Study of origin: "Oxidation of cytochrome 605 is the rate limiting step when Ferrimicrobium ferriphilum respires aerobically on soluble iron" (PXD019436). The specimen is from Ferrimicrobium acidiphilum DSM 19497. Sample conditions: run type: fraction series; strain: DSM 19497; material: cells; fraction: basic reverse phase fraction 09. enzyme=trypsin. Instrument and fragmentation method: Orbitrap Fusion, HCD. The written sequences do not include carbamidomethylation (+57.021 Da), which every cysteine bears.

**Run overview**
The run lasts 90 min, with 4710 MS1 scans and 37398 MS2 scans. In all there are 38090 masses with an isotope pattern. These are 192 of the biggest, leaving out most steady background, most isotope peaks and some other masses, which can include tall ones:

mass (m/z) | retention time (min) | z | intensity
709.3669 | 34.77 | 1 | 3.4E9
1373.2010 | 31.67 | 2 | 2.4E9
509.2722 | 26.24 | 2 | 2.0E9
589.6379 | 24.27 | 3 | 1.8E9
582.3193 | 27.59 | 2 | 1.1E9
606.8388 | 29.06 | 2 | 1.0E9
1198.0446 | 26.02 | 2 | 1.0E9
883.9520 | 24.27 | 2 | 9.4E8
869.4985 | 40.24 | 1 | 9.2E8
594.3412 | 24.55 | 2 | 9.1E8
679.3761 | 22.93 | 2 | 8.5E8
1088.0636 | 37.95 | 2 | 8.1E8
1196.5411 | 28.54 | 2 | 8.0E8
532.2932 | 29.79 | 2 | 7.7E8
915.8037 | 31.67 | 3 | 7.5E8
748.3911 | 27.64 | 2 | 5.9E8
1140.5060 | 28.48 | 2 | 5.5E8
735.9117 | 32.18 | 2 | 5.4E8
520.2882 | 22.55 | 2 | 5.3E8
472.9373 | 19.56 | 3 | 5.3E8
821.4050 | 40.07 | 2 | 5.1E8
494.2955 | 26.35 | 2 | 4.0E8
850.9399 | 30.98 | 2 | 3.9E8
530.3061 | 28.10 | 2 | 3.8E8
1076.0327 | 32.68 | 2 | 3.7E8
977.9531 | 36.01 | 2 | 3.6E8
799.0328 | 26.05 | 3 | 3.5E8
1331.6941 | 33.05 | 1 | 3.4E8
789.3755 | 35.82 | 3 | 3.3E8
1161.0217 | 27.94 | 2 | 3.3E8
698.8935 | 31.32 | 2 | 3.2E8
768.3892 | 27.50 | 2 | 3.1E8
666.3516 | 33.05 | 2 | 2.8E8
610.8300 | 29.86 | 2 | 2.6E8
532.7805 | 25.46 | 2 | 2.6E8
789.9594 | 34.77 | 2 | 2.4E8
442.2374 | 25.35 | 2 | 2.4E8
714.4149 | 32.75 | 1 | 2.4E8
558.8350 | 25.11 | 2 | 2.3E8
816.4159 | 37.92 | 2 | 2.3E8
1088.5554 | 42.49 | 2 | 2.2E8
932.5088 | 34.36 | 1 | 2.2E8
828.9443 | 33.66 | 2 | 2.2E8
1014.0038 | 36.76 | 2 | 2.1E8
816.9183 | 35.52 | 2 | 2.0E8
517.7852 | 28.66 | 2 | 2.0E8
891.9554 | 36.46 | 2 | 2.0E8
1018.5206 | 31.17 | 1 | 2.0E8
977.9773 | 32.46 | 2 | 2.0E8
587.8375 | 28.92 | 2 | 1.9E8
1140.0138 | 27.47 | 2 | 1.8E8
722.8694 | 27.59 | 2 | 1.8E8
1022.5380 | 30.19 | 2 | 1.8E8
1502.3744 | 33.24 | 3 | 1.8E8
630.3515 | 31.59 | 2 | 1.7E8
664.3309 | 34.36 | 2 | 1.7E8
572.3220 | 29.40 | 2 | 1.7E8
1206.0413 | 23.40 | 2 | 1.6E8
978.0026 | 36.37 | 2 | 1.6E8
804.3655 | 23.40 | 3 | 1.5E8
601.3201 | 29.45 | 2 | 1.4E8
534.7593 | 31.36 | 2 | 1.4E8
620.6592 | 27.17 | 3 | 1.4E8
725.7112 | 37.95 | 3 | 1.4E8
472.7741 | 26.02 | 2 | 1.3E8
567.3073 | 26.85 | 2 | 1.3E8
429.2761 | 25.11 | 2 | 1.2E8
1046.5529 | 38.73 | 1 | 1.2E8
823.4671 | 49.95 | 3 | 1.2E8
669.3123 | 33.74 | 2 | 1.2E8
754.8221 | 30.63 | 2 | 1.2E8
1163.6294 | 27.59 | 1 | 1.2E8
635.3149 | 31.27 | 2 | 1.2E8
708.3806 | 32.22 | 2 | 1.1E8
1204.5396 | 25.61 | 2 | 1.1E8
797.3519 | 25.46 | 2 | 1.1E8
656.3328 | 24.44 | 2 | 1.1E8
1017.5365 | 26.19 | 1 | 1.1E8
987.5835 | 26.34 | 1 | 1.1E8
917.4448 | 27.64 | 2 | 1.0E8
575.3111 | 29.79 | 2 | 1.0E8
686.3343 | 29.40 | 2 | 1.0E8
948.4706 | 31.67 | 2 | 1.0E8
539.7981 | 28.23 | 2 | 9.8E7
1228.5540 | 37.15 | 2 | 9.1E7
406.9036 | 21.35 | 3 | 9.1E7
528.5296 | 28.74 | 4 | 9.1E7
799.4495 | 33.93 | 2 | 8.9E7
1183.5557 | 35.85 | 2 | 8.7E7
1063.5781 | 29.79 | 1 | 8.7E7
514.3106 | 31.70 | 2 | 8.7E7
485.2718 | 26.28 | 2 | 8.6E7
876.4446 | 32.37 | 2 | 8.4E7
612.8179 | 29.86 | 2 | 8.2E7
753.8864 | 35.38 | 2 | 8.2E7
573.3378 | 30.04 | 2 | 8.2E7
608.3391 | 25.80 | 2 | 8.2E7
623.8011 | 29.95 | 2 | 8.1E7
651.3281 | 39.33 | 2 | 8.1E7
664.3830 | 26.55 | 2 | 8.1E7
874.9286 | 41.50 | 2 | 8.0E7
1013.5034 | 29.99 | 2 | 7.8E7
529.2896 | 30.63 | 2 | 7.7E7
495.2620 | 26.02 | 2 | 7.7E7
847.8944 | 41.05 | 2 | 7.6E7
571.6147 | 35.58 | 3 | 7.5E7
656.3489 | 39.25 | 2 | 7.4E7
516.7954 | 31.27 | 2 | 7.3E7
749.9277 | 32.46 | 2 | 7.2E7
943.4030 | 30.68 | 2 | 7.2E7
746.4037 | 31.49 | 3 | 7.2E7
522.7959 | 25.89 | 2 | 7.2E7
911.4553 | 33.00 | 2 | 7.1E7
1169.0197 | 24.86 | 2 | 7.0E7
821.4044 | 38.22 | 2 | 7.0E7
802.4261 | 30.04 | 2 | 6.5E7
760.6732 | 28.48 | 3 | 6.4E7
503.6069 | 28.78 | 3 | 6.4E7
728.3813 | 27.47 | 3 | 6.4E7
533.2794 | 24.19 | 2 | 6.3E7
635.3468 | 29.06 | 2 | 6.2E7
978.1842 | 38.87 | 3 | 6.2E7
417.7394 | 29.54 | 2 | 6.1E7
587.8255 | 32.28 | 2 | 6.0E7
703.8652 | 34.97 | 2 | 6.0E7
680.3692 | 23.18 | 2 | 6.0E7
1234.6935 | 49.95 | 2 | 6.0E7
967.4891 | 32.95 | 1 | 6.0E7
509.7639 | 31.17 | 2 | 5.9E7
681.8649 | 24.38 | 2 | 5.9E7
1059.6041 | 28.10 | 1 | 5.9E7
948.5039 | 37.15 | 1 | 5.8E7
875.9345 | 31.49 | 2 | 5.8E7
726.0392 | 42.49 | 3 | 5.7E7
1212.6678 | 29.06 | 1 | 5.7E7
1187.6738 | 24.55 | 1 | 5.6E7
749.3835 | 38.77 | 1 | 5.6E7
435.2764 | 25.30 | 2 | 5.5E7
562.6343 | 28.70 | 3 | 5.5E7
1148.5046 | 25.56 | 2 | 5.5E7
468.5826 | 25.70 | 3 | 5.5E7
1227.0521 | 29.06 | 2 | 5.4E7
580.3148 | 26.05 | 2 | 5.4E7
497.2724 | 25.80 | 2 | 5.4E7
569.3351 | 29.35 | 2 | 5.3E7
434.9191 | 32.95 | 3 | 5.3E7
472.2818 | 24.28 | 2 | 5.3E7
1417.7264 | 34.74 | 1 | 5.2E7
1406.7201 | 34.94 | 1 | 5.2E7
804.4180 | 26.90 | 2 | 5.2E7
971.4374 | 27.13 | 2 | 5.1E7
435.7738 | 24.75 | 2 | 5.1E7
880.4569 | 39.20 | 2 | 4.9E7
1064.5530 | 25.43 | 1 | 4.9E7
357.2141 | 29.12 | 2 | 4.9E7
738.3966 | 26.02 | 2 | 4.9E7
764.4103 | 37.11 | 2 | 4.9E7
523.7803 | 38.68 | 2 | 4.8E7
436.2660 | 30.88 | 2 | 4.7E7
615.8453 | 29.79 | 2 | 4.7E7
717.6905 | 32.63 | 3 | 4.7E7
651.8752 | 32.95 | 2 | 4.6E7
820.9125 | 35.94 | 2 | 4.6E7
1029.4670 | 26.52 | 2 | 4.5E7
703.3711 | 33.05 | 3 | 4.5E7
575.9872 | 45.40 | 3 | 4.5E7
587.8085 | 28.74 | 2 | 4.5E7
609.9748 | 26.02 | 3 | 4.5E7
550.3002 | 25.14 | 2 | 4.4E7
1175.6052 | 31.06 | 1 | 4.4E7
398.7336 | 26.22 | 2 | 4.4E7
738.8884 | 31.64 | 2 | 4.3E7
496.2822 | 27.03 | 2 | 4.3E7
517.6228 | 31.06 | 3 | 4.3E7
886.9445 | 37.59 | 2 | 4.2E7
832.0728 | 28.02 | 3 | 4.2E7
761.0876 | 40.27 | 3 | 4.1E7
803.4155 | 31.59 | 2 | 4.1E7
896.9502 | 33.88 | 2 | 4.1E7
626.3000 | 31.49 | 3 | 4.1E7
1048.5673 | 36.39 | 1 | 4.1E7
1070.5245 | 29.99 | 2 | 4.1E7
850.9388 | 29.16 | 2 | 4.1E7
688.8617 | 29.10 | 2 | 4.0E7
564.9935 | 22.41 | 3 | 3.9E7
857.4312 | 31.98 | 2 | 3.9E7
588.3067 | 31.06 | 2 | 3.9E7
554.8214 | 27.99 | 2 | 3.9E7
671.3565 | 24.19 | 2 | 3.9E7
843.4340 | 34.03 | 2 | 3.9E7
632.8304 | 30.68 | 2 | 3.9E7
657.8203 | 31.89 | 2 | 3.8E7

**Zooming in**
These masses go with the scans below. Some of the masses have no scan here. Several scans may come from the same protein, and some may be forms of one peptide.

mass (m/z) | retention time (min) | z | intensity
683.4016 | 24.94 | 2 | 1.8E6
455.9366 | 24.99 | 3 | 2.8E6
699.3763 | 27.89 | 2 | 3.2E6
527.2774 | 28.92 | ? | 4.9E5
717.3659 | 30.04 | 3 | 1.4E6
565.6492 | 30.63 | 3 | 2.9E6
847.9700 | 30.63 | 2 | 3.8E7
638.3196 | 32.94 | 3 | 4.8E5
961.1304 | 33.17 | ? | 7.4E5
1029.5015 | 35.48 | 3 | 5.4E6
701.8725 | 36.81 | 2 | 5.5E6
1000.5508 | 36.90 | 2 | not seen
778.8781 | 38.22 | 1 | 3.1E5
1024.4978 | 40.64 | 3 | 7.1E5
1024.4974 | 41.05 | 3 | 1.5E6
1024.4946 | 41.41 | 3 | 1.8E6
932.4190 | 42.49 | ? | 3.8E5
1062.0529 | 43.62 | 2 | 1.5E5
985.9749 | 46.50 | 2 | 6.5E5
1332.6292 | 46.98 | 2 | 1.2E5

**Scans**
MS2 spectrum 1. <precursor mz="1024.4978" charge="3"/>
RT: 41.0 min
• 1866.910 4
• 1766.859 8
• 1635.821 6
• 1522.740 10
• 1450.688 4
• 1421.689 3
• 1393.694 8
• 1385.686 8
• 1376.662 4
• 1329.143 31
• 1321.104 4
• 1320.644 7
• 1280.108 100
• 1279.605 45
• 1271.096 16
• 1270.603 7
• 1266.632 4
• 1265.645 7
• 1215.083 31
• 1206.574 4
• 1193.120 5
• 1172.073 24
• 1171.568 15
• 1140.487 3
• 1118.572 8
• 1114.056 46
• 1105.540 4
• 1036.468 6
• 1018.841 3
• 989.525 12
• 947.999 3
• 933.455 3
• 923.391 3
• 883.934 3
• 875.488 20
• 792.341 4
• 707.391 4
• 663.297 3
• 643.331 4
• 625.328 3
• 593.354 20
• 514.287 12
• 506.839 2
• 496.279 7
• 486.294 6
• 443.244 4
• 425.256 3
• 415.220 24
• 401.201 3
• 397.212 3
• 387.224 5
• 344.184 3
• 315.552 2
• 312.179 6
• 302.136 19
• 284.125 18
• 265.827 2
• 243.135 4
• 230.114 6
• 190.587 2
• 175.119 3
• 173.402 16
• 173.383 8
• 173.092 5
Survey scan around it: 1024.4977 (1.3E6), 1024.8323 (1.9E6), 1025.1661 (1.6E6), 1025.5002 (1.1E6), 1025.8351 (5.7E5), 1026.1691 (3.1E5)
Putative peptide: ATELVESDPTYVMLQ[Deamidated]QFENPANPAIHR (confidence 95%)
Source protein: Cysteine synthase (cysK1, A0A0D8FRU4)
Fragment matches: y22++ 13C = 1280.108 | y19++ = 1114.056 | y22++ = 1279.605 | y21++ = 1215.083 | y23++ = 1329.143 | y20++ 13C = 1172.073 | b4 = 415.220 | y8 = 875.488 | y5 = 593.354 | b3 = 302.136 | b3-H2O = 284.125 | y22-NH3++ = 1271.096 | y20++ = 1171.568 | y9 = 989.525 | b5 = 514.287 | y13 = 1522.740 | y24++ = 1385.686 | y15 = 1766.859 | y12 = 1393.694 | y10 = 1118.572 | y23-NH3++ = 1320.644 | b5-H2O = 496.279 | y22-H2O++ = 1270.603 | y11 = 1265.645 | y2 = 312.179 | a5 = 486.294 | y14 = 1635.821 | b2 = 173.092 | a4 = 387.224 | y12-NH3 = 1376.662 | EL internal = 243.135 | b6 = 643.331 | y6 = 707.391 | y19-NH3++ = 1105.540 | y1 = 175.119 | y15++ = 883.934 | y3 = 425.256 | b6-H2O = 625.328 | b4-H2O = 397.212 | TEL internal = 344.184

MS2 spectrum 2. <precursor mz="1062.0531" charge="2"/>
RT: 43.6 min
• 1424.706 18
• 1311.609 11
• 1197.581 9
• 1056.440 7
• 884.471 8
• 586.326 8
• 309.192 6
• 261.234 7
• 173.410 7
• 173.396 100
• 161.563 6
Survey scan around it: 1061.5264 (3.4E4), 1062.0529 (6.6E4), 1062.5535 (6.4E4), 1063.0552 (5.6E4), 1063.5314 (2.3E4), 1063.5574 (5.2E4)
Putative peptide: GISSQLILNGEQVEESLIHG (confidence 60%); alternatively anything else (confidence 40%)
Source protein: Polyphosphate kinase (ppk, A0A0D8FYC9), if the peptide is right
Fragment matches: y13 = 1424.706 | y12 = 1311.609 | y11 = 1197.581 | b6 = 586.326

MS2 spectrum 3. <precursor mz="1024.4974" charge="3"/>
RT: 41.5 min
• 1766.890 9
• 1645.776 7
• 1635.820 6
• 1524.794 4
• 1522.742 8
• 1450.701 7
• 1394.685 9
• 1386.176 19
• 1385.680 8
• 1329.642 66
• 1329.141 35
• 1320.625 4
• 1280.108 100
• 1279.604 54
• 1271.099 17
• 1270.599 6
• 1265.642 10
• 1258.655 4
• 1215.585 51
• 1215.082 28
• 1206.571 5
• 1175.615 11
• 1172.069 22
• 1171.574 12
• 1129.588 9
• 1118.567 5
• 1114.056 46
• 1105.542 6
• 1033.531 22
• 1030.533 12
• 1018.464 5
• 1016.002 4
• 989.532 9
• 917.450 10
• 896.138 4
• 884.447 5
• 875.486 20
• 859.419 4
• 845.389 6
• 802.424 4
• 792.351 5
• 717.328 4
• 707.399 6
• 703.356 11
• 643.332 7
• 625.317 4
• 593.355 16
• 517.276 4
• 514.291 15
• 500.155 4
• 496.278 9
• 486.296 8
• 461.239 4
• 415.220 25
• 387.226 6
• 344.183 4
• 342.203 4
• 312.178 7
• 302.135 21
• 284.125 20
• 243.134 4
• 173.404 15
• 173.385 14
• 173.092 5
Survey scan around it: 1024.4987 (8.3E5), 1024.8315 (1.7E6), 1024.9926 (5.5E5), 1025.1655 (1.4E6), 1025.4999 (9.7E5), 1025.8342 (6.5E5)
The same precursor as scan 1 and at about the same time. A modification may sit on another residue here, which would move the fragments between the two sites. Shared peaks include that scan's y13, y14, y19++, y20++, y21++, y22++, y23++ and y24++.
Putative peptide: ATELVESDPTYVMLQQ[Deamidated]FENPANPAIHR (confidence 95%)
Source protein: Cysteine synthase (cysK1, A0A0D8FRU4)
Fragment matches: y22++ 13C = 1280.108 | y23++ 13C = 1329.642 | y22++ = 1279.604 | y21++ 13C = 1215.585 | y19++ = 1114.056 | y23++ = 1329.141 | y21++ = 1215.082 | b4 = 415.220 | y20++ 13C = 1172.069 | b3 = 302.135 | y8 = 875.486 | b3-H2O = 284.125 | y24++ 13C = 1386.176 | y22-NH3++ = 1271.099 | y5 = 593.355 | b5 = 514.291 | y20++ = 1171.574 | y11 = 1265.642 | y9 = 989.532 | y12 = 1394.685 | b5-H2O = 496.278 | y13 = 1522.742 | a5 = 486.296 | y24++ = 1385.680 | y2 = 312.178 | b6 = 643.332 | y6 = 707.399 | a4 = 387.226 | y22-H2O++ = 1270.599 | y14 = 1635.820 | y19-NH3++ = 1105.542 | b8 = 845.389 | b2 = 173.092 | y10 = 1118.567 | ELV internal = 342.203 | y23-NH3++ = 1320.625 | PTYV internal = 461.239 | b6-H2O = 625.317 | TEL internal = 344.183 | EL internal = 243.134

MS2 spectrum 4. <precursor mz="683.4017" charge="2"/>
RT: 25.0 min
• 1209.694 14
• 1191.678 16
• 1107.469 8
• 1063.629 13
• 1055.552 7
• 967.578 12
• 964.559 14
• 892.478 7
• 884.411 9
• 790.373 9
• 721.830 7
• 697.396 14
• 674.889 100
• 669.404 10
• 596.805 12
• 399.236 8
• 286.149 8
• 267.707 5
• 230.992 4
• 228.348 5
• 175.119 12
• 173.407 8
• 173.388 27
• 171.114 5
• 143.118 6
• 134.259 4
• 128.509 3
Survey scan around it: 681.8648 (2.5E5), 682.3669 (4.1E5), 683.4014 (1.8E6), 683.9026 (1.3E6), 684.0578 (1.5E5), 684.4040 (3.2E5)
Putative peptide: RLEVQAPGIVQR (confidence 99%)
Source protein: ATP synthase subunit alpha (atpA, A0A0D8FX63)
Fragment matches: precursor-NH3++ = 674.889 | b11 = 1191.678 | b9 = 964.559 | y11 = 1209.694 | b6 = 697.396 | b10 = 1063.629 | y9 = 967.578 | y1 = 175.119 | y6 = 669.404 | y2-NH3 = 286.149 | b3 = 399.236 | GI-CO internal = 143.118 | GI internal = 171.114

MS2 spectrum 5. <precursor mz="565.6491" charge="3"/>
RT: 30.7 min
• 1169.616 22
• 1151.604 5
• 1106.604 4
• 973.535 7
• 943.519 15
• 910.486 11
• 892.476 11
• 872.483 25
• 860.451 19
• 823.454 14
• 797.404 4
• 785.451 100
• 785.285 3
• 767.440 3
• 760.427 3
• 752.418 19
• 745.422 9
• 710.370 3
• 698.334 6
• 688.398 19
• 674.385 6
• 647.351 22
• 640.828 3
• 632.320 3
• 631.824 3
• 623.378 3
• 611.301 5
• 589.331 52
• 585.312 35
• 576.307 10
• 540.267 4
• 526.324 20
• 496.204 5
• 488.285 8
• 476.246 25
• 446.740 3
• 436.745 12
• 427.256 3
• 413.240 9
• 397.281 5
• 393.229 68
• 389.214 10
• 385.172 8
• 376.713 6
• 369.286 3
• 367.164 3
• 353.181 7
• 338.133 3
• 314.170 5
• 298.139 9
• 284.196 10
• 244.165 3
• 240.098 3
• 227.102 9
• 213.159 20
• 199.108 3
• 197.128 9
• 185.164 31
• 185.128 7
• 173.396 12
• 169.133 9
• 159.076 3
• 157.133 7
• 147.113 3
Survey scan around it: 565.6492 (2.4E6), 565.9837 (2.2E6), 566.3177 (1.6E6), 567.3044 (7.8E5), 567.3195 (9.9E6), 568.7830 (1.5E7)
Putative peptide: IVAIEPEASPVLSGGQK (confidence 99%)
Source protein: Cysteine synthase (cysK1, A0A0D8FRU4)
Fragment matches: y8 = 785.451 | y8++ = 393.229 | y6 = 589.331 | y12++ = 585.312 | a2 = 185.164 | y5 = 476.246 | y9 = 872.483 | y12 = 1169.616 | b2 = 213.159 | b5 = 526.324 | y7 = 688.398 | b7 = 752.418 | y10 = 943.519 | b8 = 823.454 | y9++ = 436.745 | b9-H2O = 892.476 | b9 = 910.486 | b3 = 284.196 | y12-H2O++ = 576.307 | y4 = 389.214 | PEA internal = 298.139 | PV-CO internal = 169.133 | VAIE internal = 413.240 | PV internal = 197.128 | EP internal = 227.102 | PEAS internal = 385.172 | AI internal = 185.128 | AI-CO internal = 157.133 | AIE internal = 314.170 | b4 = 397.281 | y12-H2O = 1151.604 | b11 = 1106.604 | a4 = 369.286 | y13-H2O++ = 640.828 | b6 = 623.378 | y1 = 147.113 | EP-CO internal = 199.108 | y8-H2O = 767.440
Another precursor seems to contribute: SALDASVPFPK/2 at m/z 566.31, with b2 = 159.076 | y2 = 244.165 | y4 = 488.285 | y6 = 674.385 | y7 = 745.422 | y8 = 860.451 | y9 = 973.535

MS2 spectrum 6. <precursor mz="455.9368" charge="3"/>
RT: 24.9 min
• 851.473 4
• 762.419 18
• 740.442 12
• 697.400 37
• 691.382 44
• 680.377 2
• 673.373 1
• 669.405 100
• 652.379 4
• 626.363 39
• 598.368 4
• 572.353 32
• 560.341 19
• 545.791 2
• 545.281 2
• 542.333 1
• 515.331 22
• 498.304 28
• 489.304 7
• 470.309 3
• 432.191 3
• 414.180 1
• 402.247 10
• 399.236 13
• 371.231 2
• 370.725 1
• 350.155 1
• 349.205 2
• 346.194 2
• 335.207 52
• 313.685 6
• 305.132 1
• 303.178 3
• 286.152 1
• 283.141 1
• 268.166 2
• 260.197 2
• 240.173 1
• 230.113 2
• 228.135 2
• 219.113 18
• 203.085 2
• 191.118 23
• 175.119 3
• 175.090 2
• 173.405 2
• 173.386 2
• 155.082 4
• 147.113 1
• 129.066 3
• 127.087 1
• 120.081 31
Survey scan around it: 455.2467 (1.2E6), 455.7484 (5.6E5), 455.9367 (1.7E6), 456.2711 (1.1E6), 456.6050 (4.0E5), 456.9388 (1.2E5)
The same neutral mass as scan 4, at another charge and at about the same time. The peaks in common include scan 4's b3, b6, y1 and y6.
Putative peptide: RLEVQAPGIVQR (confidence 99%)
Source protein: ATP synthase subunit alpha (atpA, A0A0D8FX63)
Fragment matches: y6 = 669.405 | y6++ = 335.207 | b5 = 626.363 | b6 = 697.400 | y5 = 572.353 | b4 = 498.304 | b3-H2O++ = 191.118 | y4 = 515.331 | b3 = 399.236 | y7 = 740.442 | y3 = 402.247 | b5++ = 313.685 | PG internal = 155.082 | b8 = 851.473 | a5 = 598.368 | y6-NH3 = 652.379 | y1 = 175.119 | a4 = 470.309 | y2 = 303.178 | PGI internal = 268.166 | b6-NH3 = 680.377 | b6++ = 349.205 | VQ internal = 228.135 | y7++ = 370.725 | b2-NH3++ = 127.087 | y2-NH3 = 286.152

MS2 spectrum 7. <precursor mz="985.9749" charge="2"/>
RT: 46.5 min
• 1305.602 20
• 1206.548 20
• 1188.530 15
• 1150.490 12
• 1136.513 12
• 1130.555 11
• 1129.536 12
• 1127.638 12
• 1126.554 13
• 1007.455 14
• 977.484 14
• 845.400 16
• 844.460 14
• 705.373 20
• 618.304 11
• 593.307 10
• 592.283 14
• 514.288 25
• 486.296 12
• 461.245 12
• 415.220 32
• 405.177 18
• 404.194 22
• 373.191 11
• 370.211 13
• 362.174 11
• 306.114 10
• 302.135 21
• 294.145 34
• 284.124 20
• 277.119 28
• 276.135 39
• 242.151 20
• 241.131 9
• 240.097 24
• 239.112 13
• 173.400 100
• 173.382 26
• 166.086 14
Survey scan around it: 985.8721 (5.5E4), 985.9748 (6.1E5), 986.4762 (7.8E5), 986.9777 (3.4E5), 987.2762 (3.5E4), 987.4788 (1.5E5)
Compared with scan 3, the neutral mass is about 1100.54 Da lighter. The peaks in common include scan 3's b3, b4, b5 and b8. Moved by the same mass: scan 3's y12 to 294.145 (y2 here).
Putative peptide: ATELVESDPTYVMLQQF (confidence 99%)
Source protein: Cysteine synthase (cysK1, A0A0D8FRU4)
Fragment matches: y2-H2O = 276.135 | y2 = 294.145 | b4 = 415.220 | y2-NH3 = 277.119 | b5 = 514.288 | y3-H2O = 404.194 | b3 = 302.135 | b11 = 1206.548 | b3-H2O = 284.124 | b12 = 1305.602 | y3-NH3 = 405.177 | b8 = 845.400 | b11-H2O = 1188.530 | y1 = 166.086 | PTYVM internal = 592.283 | y9 = 1126.554 | LQQ internal = 370.211 | a5 = 486.296 | MLQ internal = 373.191 | PTY internal = 362.174

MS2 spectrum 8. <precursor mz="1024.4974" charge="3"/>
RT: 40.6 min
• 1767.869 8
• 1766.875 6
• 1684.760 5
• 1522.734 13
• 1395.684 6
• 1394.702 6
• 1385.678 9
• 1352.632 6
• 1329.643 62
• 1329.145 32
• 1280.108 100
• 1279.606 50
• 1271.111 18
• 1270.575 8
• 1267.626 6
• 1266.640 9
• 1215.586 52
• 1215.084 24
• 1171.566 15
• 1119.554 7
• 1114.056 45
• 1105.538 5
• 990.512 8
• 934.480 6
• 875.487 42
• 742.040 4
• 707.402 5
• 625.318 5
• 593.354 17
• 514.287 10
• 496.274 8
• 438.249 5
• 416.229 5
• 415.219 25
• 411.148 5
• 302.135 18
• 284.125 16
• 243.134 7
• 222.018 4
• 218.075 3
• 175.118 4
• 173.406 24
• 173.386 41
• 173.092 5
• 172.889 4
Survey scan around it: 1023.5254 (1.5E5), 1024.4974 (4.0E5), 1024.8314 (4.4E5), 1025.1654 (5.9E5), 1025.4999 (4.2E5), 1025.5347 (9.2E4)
The same precursor as scan 3. A modification may sit on another residue here, which would move the fragments between the two sites. Shared peaks include that scan's y12, y13, y19++, y20++, y21++, y22++, y23++ and y24++.
Putative peptide: ATELVESDPTYVMLQQFEN[Deamidated]PANPAIHR (confidence 99%)
Source protein: Cysteine synthase (cysK1, A0A0D8FRU4)
Fragment matches: y22++ 13C = 1280.108 | y23++ 13C = 1329.643 | y21++ 13C = 1215.586 | y22++ = 1279.606 | y19++ = 1114.056 | y8 = 875.487 | y23++ = 1329.145 | b4 = 415.219 | y21++ = 1215.084 | b3 = 302.135 | y22-NH3++ = 1271.111 | y5 = 593.354 | b3-H2O = 284.125 | y20++ = 1171.566 | y13 = 1522.734 | b5 = 514.287 | y24++ = 1385.678 | y11 = 1266.640 | y9 = 990.512 | y15 13C = 1767.869 | b5-H2O = 496.274 | y10 = 1119.554 | EL internal = 243.134 | y12 = 1394.702 | y15 = 1766.875 | y8++ = 438.249 | y6 = 707.402 | y19-NH3++ = 1105.538 | b6-H2O = 625.318 | b2 = 173.092 | y1 = 175.118

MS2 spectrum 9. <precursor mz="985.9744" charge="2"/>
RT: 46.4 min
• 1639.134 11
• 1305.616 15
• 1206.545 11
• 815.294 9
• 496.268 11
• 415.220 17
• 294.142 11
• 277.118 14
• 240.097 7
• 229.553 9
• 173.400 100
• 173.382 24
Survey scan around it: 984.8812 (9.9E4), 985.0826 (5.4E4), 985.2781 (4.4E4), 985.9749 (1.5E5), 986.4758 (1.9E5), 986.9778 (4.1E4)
The same precursor as scan 7 and at about the same time. Shared peaks include that scan's b4, b11, b12 and y2.
Putative peptide: ATELVESDPTYVMLQQF (confidence 90%)
Source protein: Cysteine synthase (cysK1, A0A0D8FRU4)
Fragment matches: b4 = 415.220 | b12 = 1305.616 | y2-NH3 = 277.118 | b5-H2O = 496.268 | y2 = 294.142 | b11 = 1206.545

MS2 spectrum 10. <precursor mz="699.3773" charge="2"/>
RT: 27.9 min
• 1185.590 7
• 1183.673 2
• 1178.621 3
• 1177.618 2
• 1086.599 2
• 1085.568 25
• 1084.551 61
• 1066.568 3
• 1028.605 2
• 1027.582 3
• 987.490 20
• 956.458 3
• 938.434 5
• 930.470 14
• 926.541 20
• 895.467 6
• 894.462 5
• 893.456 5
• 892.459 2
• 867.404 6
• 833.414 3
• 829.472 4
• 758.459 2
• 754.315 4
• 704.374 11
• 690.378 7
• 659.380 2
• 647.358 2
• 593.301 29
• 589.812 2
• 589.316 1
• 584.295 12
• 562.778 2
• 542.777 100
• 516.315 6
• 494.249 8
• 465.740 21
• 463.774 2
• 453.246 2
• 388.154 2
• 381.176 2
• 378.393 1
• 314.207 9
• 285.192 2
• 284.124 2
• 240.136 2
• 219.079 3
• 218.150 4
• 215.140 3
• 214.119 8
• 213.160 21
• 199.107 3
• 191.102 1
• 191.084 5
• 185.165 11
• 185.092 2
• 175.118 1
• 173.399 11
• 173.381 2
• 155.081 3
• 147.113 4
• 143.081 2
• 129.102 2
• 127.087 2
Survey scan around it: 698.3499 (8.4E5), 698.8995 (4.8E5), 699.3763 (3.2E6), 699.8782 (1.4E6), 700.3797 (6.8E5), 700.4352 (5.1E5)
Putative peptide: VLTPGPEGMGGAIAK (confidence 99%)
Source protein: Cysteine synthase (cysK1, A0A0D8FRU4)
Fragment matches: y12++ = 542.777 | y12 = 1084.551 | y13++ = 593.301 | b2 = 213.160 | y10++ = 465.740 | y11 = 987.490 | y10 = 930.470 | y13-H2O++ = 584.295 | a2 = 185.165 | y8 = 704.374 | b3 = 314.207 | y11++ = 494.249 | y13 = 1185.590 | precursor-H2O++ = 690.378 | y6 = 516.315 | y1 = 147.113 | y2 = 218.150 | y9 = 833.414 | PG internal = 155.081 | TP internal = 199.107 | LT internal = 215.140 | PGPE internal = 381.176 | GPE internal = 284.124 | y7 = 647.358 | y1-H2O = 129.102 | PG-CO internal = 127.087

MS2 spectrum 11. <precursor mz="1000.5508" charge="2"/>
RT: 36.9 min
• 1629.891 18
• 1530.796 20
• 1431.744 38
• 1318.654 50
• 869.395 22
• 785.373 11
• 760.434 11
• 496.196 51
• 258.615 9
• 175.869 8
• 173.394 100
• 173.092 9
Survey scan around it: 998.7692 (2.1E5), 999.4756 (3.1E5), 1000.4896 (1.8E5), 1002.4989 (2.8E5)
Putative peptide: TIGVVVLGDESGISEGQLVK (confidence 90%)
Source protein: ATP synthase subunit alpha (atpA, A0A0D8FX63)
Fragment matches: y13 = 1318.654 | y14 = 1431.744 | y15 = 1530.796 | y16 = 1629.891 | y7 = 760.434

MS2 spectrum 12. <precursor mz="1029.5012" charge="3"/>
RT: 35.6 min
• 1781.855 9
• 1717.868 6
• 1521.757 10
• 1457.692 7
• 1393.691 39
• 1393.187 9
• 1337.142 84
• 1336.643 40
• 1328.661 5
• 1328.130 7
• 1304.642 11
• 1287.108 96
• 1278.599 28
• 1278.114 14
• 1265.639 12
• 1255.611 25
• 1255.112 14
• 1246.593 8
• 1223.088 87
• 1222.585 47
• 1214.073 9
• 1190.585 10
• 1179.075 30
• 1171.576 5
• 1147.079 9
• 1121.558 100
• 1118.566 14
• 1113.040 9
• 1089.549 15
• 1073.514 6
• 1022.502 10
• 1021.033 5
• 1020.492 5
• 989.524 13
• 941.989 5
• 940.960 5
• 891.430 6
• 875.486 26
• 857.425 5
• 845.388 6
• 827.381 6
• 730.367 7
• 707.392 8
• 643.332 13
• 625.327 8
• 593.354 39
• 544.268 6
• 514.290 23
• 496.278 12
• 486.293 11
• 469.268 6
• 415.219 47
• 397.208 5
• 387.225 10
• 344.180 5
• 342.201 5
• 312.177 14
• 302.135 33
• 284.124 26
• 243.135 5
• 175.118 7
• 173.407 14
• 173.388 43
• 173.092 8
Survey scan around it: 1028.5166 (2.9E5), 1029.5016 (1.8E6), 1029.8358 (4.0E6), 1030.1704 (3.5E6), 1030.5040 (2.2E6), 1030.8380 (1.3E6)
Relative to scan 1, the neutral mass is about 15.01 Da heavier. Shared peaks include scan 1's y2, y5, y6, y8, y9, y10, y11 and y12. Shifted by that mass, divided by the ion's charge: scan 1's y15 to 1781.855, y15++ to 891.430, y19++ to 1121.558, y20++ to 1179.075, y21++ to 1222.585.
Putative peptide: ATELVESDPTYVM[Oxidation]LQQFENPANPAIHR (confidence 99%)
Source protein: Cysteine synthase (cysK1, A0A0D8FRU4)
Fragment matches: y19++ = 1121.558 | y22++ = 1287.108 | y21++ 13C = 1223.088 | y23++ 13C = 1337.142 | b4 = 415.219 | y21++ = 1222.585 | y23++ = 1336.643 | y12 = 1393.691 | y5 = 593.354 | b3 = 302.135 | y20++ = 1179.075 | y22-NH3++ = 1278.599 | y8 = 875.486 | b3-H2O = 284.124 | y22-CH4SO++ 13C = 1255.611 | b5 = 514.290 | y22-CH4SO++ = 1255.112 | y22-H2O++ = 1278.114 | y10 = 1118.566 | y2 = 312.177 | y9 = 989.524 | b6 = 643.332 | b5-H2O = 496.278 | y11 = 1265.639 | a5 = 486.293 | y23-CH4SO++ = 1304.642 | y13 = 1521.757 | y21-CH4SO++ = 1190.585 | a4 = 387.225 | y17++ = 1022.502 | y24++ = 1393.187 | y15 = 1781.855 | y19-NH3++ = 1113.040 | y21-NH3++ = 1214.073 | b2 = 173.092 | y6 = 707.392 | b6-H2O = 625.327 | y23-NH3++ = 1328.130 | b7 = 730.367 | y1 = 175.118 | y25++ = 1457.692 | b8 = 845.388 | y15++ = 891.430 | b8-H2O = 827.381 | y15-CH4SO = 1717.868 | b4-H2O = 397.208 | TEL internal = 344.180 | y16++ = 940.960 | ELV internal = 342.201 | EL internal = 243.135

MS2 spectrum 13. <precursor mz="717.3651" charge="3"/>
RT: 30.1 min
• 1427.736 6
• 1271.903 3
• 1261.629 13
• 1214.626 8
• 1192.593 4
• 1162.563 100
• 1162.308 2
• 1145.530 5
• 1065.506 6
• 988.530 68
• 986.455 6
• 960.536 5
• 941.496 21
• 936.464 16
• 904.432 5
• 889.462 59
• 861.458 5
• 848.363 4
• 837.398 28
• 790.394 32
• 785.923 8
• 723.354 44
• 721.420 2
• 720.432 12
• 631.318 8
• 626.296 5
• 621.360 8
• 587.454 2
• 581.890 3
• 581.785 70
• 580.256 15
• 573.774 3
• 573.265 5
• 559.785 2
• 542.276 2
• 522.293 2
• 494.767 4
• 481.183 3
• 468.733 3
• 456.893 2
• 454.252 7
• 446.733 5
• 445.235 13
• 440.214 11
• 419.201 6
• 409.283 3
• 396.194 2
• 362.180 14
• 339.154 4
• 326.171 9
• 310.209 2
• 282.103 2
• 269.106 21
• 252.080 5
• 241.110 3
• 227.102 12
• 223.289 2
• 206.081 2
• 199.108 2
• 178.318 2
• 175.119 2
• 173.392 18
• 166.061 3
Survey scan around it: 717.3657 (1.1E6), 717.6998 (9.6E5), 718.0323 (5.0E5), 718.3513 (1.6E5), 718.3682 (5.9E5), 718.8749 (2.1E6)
Putative peptide: MHPDVPLVVPEVNPGDAAHR (confidence 99%)
Source protein: Aspartate-semialdehyde dehydrogenase (asd, A0A0D8FTG2)
Fragment matches: y11 = 1162.563 | y11++ = 581.785 | b9 = 988.530 | b8 = 889.462 | y7 = 723.354 | b7 = 790.394 | y8 = 837.398 | b2 = 269.106 | y18++ = 941.496 | y9 = 936.464 | b5 = 580.256 | y7++ = 362.180 | b8++ = 445.235 | y12 = 1261.629 | PE internal = 227.102 | PEVN internal = 440.214 | VPE internal = 326.171 | y12++ = 631.318 | b11 = 1214.626 | y15++ = 785.923 | PDVPLV internal = 621.360 | y4 = 454.252 | y10 = 1065.506 | y8++ = 419.201 | b13 = 1427.736 | a9 = 960.536 | y11-NH3 = 1145.530 | y6 = 626.296 | y11-NH3++ = 573.265 | b9++ = 494.767 | b6++ = 339.154 | y9++ = 468.733 | VPLV internal = 409.283 | a2 = 241.110 | b4 = 481.183 | PE-CO internal = 199.108 | PDVPL internal = 522.293 | y1 = 175.119

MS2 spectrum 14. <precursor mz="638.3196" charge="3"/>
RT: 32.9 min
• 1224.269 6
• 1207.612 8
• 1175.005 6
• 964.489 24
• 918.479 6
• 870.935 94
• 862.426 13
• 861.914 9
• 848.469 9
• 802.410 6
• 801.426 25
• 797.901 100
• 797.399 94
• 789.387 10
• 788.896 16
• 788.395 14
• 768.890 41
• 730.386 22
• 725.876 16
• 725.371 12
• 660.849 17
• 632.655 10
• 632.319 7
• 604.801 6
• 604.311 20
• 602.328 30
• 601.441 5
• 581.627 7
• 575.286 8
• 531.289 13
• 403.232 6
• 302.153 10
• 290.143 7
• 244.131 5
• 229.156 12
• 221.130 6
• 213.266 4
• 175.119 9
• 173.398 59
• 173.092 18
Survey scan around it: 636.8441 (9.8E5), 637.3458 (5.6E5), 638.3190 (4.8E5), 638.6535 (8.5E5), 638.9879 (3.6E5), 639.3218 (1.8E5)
Putative peptide: ATFGSELDKYAQAQLDR (confidence 99%)
Source protein: ATP synthase subunit alpha (atpA, A0A0D8FX63)
Fragment matches: y14++ 13C = 797.901 | y15++ = 870.935 | y14++ = 797.399 | y13++ = 768.890 | y5 = 602.328 | y7 = 801.426 | y8 = 964.489 | y6 = 730.386 | y10++ = 604.311 | b2 = 173.092 | y11++ = 660.849 | y14-NH3++ = 788.896 | y12++ 13C = 725.876 | y14-H2O++ = 788.395 | y4 = 531.289 | y15-NH3++ = 862.426 | y12++ = 725.371 | precursor-H2O+++ 13C = 632.655 | b3-H2O = 302.153 | y1 = 175.119 | y10 = 1207.612 | precursor-H2O+++ = 632.319 | y2 = 290.143 | y3 = 403.232 | DK internal = 244.131

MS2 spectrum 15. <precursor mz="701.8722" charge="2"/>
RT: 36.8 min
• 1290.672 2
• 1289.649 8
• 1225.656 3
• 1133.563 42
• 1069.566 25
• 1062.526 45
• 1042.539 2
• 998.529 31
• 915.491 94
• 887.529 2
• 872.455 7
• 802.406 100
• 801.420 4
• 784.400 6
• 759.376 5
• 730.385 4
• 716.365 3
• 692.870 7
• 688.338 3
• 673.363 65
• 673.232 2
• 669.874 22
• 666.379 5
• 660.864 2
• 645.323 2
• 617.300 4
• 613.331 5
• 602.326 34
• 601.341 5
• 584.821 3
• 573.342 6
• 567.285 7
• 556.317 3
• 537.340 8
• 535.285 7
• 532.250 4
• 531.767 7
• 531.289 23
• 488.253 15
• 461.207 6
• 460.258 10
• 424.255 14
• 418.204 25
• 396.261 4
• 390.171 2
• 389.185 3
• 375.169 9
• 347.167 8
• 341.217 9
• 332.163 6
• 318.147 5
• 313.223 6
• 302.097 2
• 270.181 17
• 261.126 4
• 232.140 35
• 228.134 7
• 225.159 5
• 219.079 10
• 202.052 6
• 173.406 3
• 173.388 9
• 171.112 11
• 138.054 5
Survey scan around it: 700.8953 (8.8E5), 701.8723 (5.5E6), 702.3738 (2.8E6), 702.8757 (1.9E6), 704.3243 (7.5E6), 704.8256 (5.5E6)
Putative peptide: IGVAM[Oxidation]LEAAIADGR (confidence 99%)
Source protein: Cysteine synthase (cysK1, A0A0D8FRU4)
Fragment matches: y8 = 802.406 | y9 = 915.491 | y7 = 673.363 | y10 = 1062.526 | y11 = 1133.563 | y2 = 232.140 | y6 = 602.326 | y10-CH4SO = 998.529 | y11-CH4SO = 1069.566 | y4 = 418.204 | y5 = 531.289 | precursor-CH4SO++ = 669.874 | b3 = 270.181 | b5 = 488.253 | b5-CH4SO = 424.255 | b2 = 171.112 | a5 = 460.258 | AM[Oxidation] internal = 219.079 | GVAM[Oxidation] internal = 375.169 | b4 = 341.217 | y3 = 347.167 | b6-CH4SO = 537.340 | y13 = 1289.649 | b9 = 872.455 | y11++ = 567.285 | precursor-H2O++ = 692.870 | y11-CH4SO++ = 535.285 | GVA internal = 228.134 | y10++ = 531.767 | a4 = 313.223 | AM[Oxidation]L internal = 332.163 | y8-H2O = 784.400 | a6 = 573.342 | AM[Oxidation]LE internal = 461.207 | b6 = 601.341 | VAM[Oxidation] internal = 318.147 | b7-CH4SO = 666.379 | M[Oxidation]L internal = 261.126 | b7 = 730.385 | b8 = 801.420 | y13-CH4SO = 1225.656 | M[Oxidation]LE internal = 390.171

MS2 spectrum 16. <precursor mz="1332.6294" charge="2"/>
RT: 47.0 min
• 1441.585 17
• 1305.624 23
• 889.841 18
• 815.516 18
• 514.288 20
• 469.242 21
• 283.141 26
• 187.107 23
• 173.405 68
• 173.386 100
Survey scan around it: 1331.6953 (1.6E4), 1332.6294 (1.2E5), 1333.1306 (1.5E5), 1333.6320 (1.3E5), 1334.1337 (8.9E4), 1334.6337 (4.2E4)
Putative peptide: ATELVESDPTYVMLQQFENPANPA (confidence 60%); alternatively anything else (confidence 40%)
Source protein: Cysteine synthase (cysK1, A0A0D8FRU4), if the peptide is right
Fragment matches: y3-H2O = 283.141 | y2 = 187.107 | b12 = 1305.624 | y5 = 469.242 | b5 = 514.288

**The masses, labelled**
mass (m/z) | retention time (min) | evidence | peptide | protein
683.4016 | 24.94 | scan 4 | RLEVQAPGIVQR | atpA
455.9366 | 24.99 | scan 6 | RLEVQAPGIVQR | atpA
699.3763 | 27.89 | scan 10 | VLTPGPEGMGGAIAK | cysK1
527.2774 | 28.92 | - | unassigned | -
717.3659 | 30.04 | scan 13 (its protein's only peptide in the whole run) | MHPDVPLVVPEVNPGDAAHR | asd (rests on one peptide)
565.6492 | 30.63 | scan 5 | IVAIEPEASPVLSGGQK | cysK1
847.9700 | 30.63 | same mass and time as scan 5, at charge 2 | IVAIEPEASPVLSGGQK | cysK1
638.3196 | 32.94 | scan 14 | ATFGSELDKYAQAQLDR | atpA
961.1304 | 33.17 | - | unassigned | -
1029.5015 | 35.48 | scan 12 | ATELVESDPTYVM[Oxidation]LQQFENPANPAIHR | cysK1
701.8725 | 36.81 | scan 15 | IGVAM[Oxidation]LEAAIADGR | cysK1
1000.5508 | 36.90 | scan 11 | TIGVVVLGDESGISEGQLVK | atpA
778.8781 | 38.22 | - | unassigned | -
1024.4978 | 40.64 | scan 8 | ATELVESDPTYVMLQQFEN[Deamidated]PANPAIHR | cysK1
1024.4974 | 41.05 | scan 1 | ATELVESDPTYVMLQ[Deamidated]QFENPANPAIHR | cysK1
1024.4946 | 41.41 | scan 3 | ATELVESDPTYVMLQQ[Deamidated]FENPANPAIHR | cysK1
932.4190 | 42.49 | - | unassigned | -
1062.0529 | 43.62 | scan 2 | GISSQLILNGEQVEESLIHG (uncertain) | ppk, if the peptide is right
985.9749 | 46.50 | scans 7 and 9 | ATELVESDPTYVMLQQF | cysK1
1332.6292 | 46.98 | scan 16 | ATELVESDPTYVMLQQFENPANPA (uncertain) | cysK1, if the peptide is right

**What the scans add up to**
- Scans 1, 3, 5, 7, 8, 9, 10, 12 and 15: 5 peptides of Cysteine synthase (cysK1, A0A0D8FRU4). These scans cover residues 47-60, 114-155 and 199-215 of its 310 residues. Scan 16 may belong here too.
- Scans 4, 6, 11 and 14: 3 peptides of ATP synthase subunit alpha (atpA, A0A0D8FX63). These scans cover residues 74-93, 132-143 and 400-416 of its 508 residues.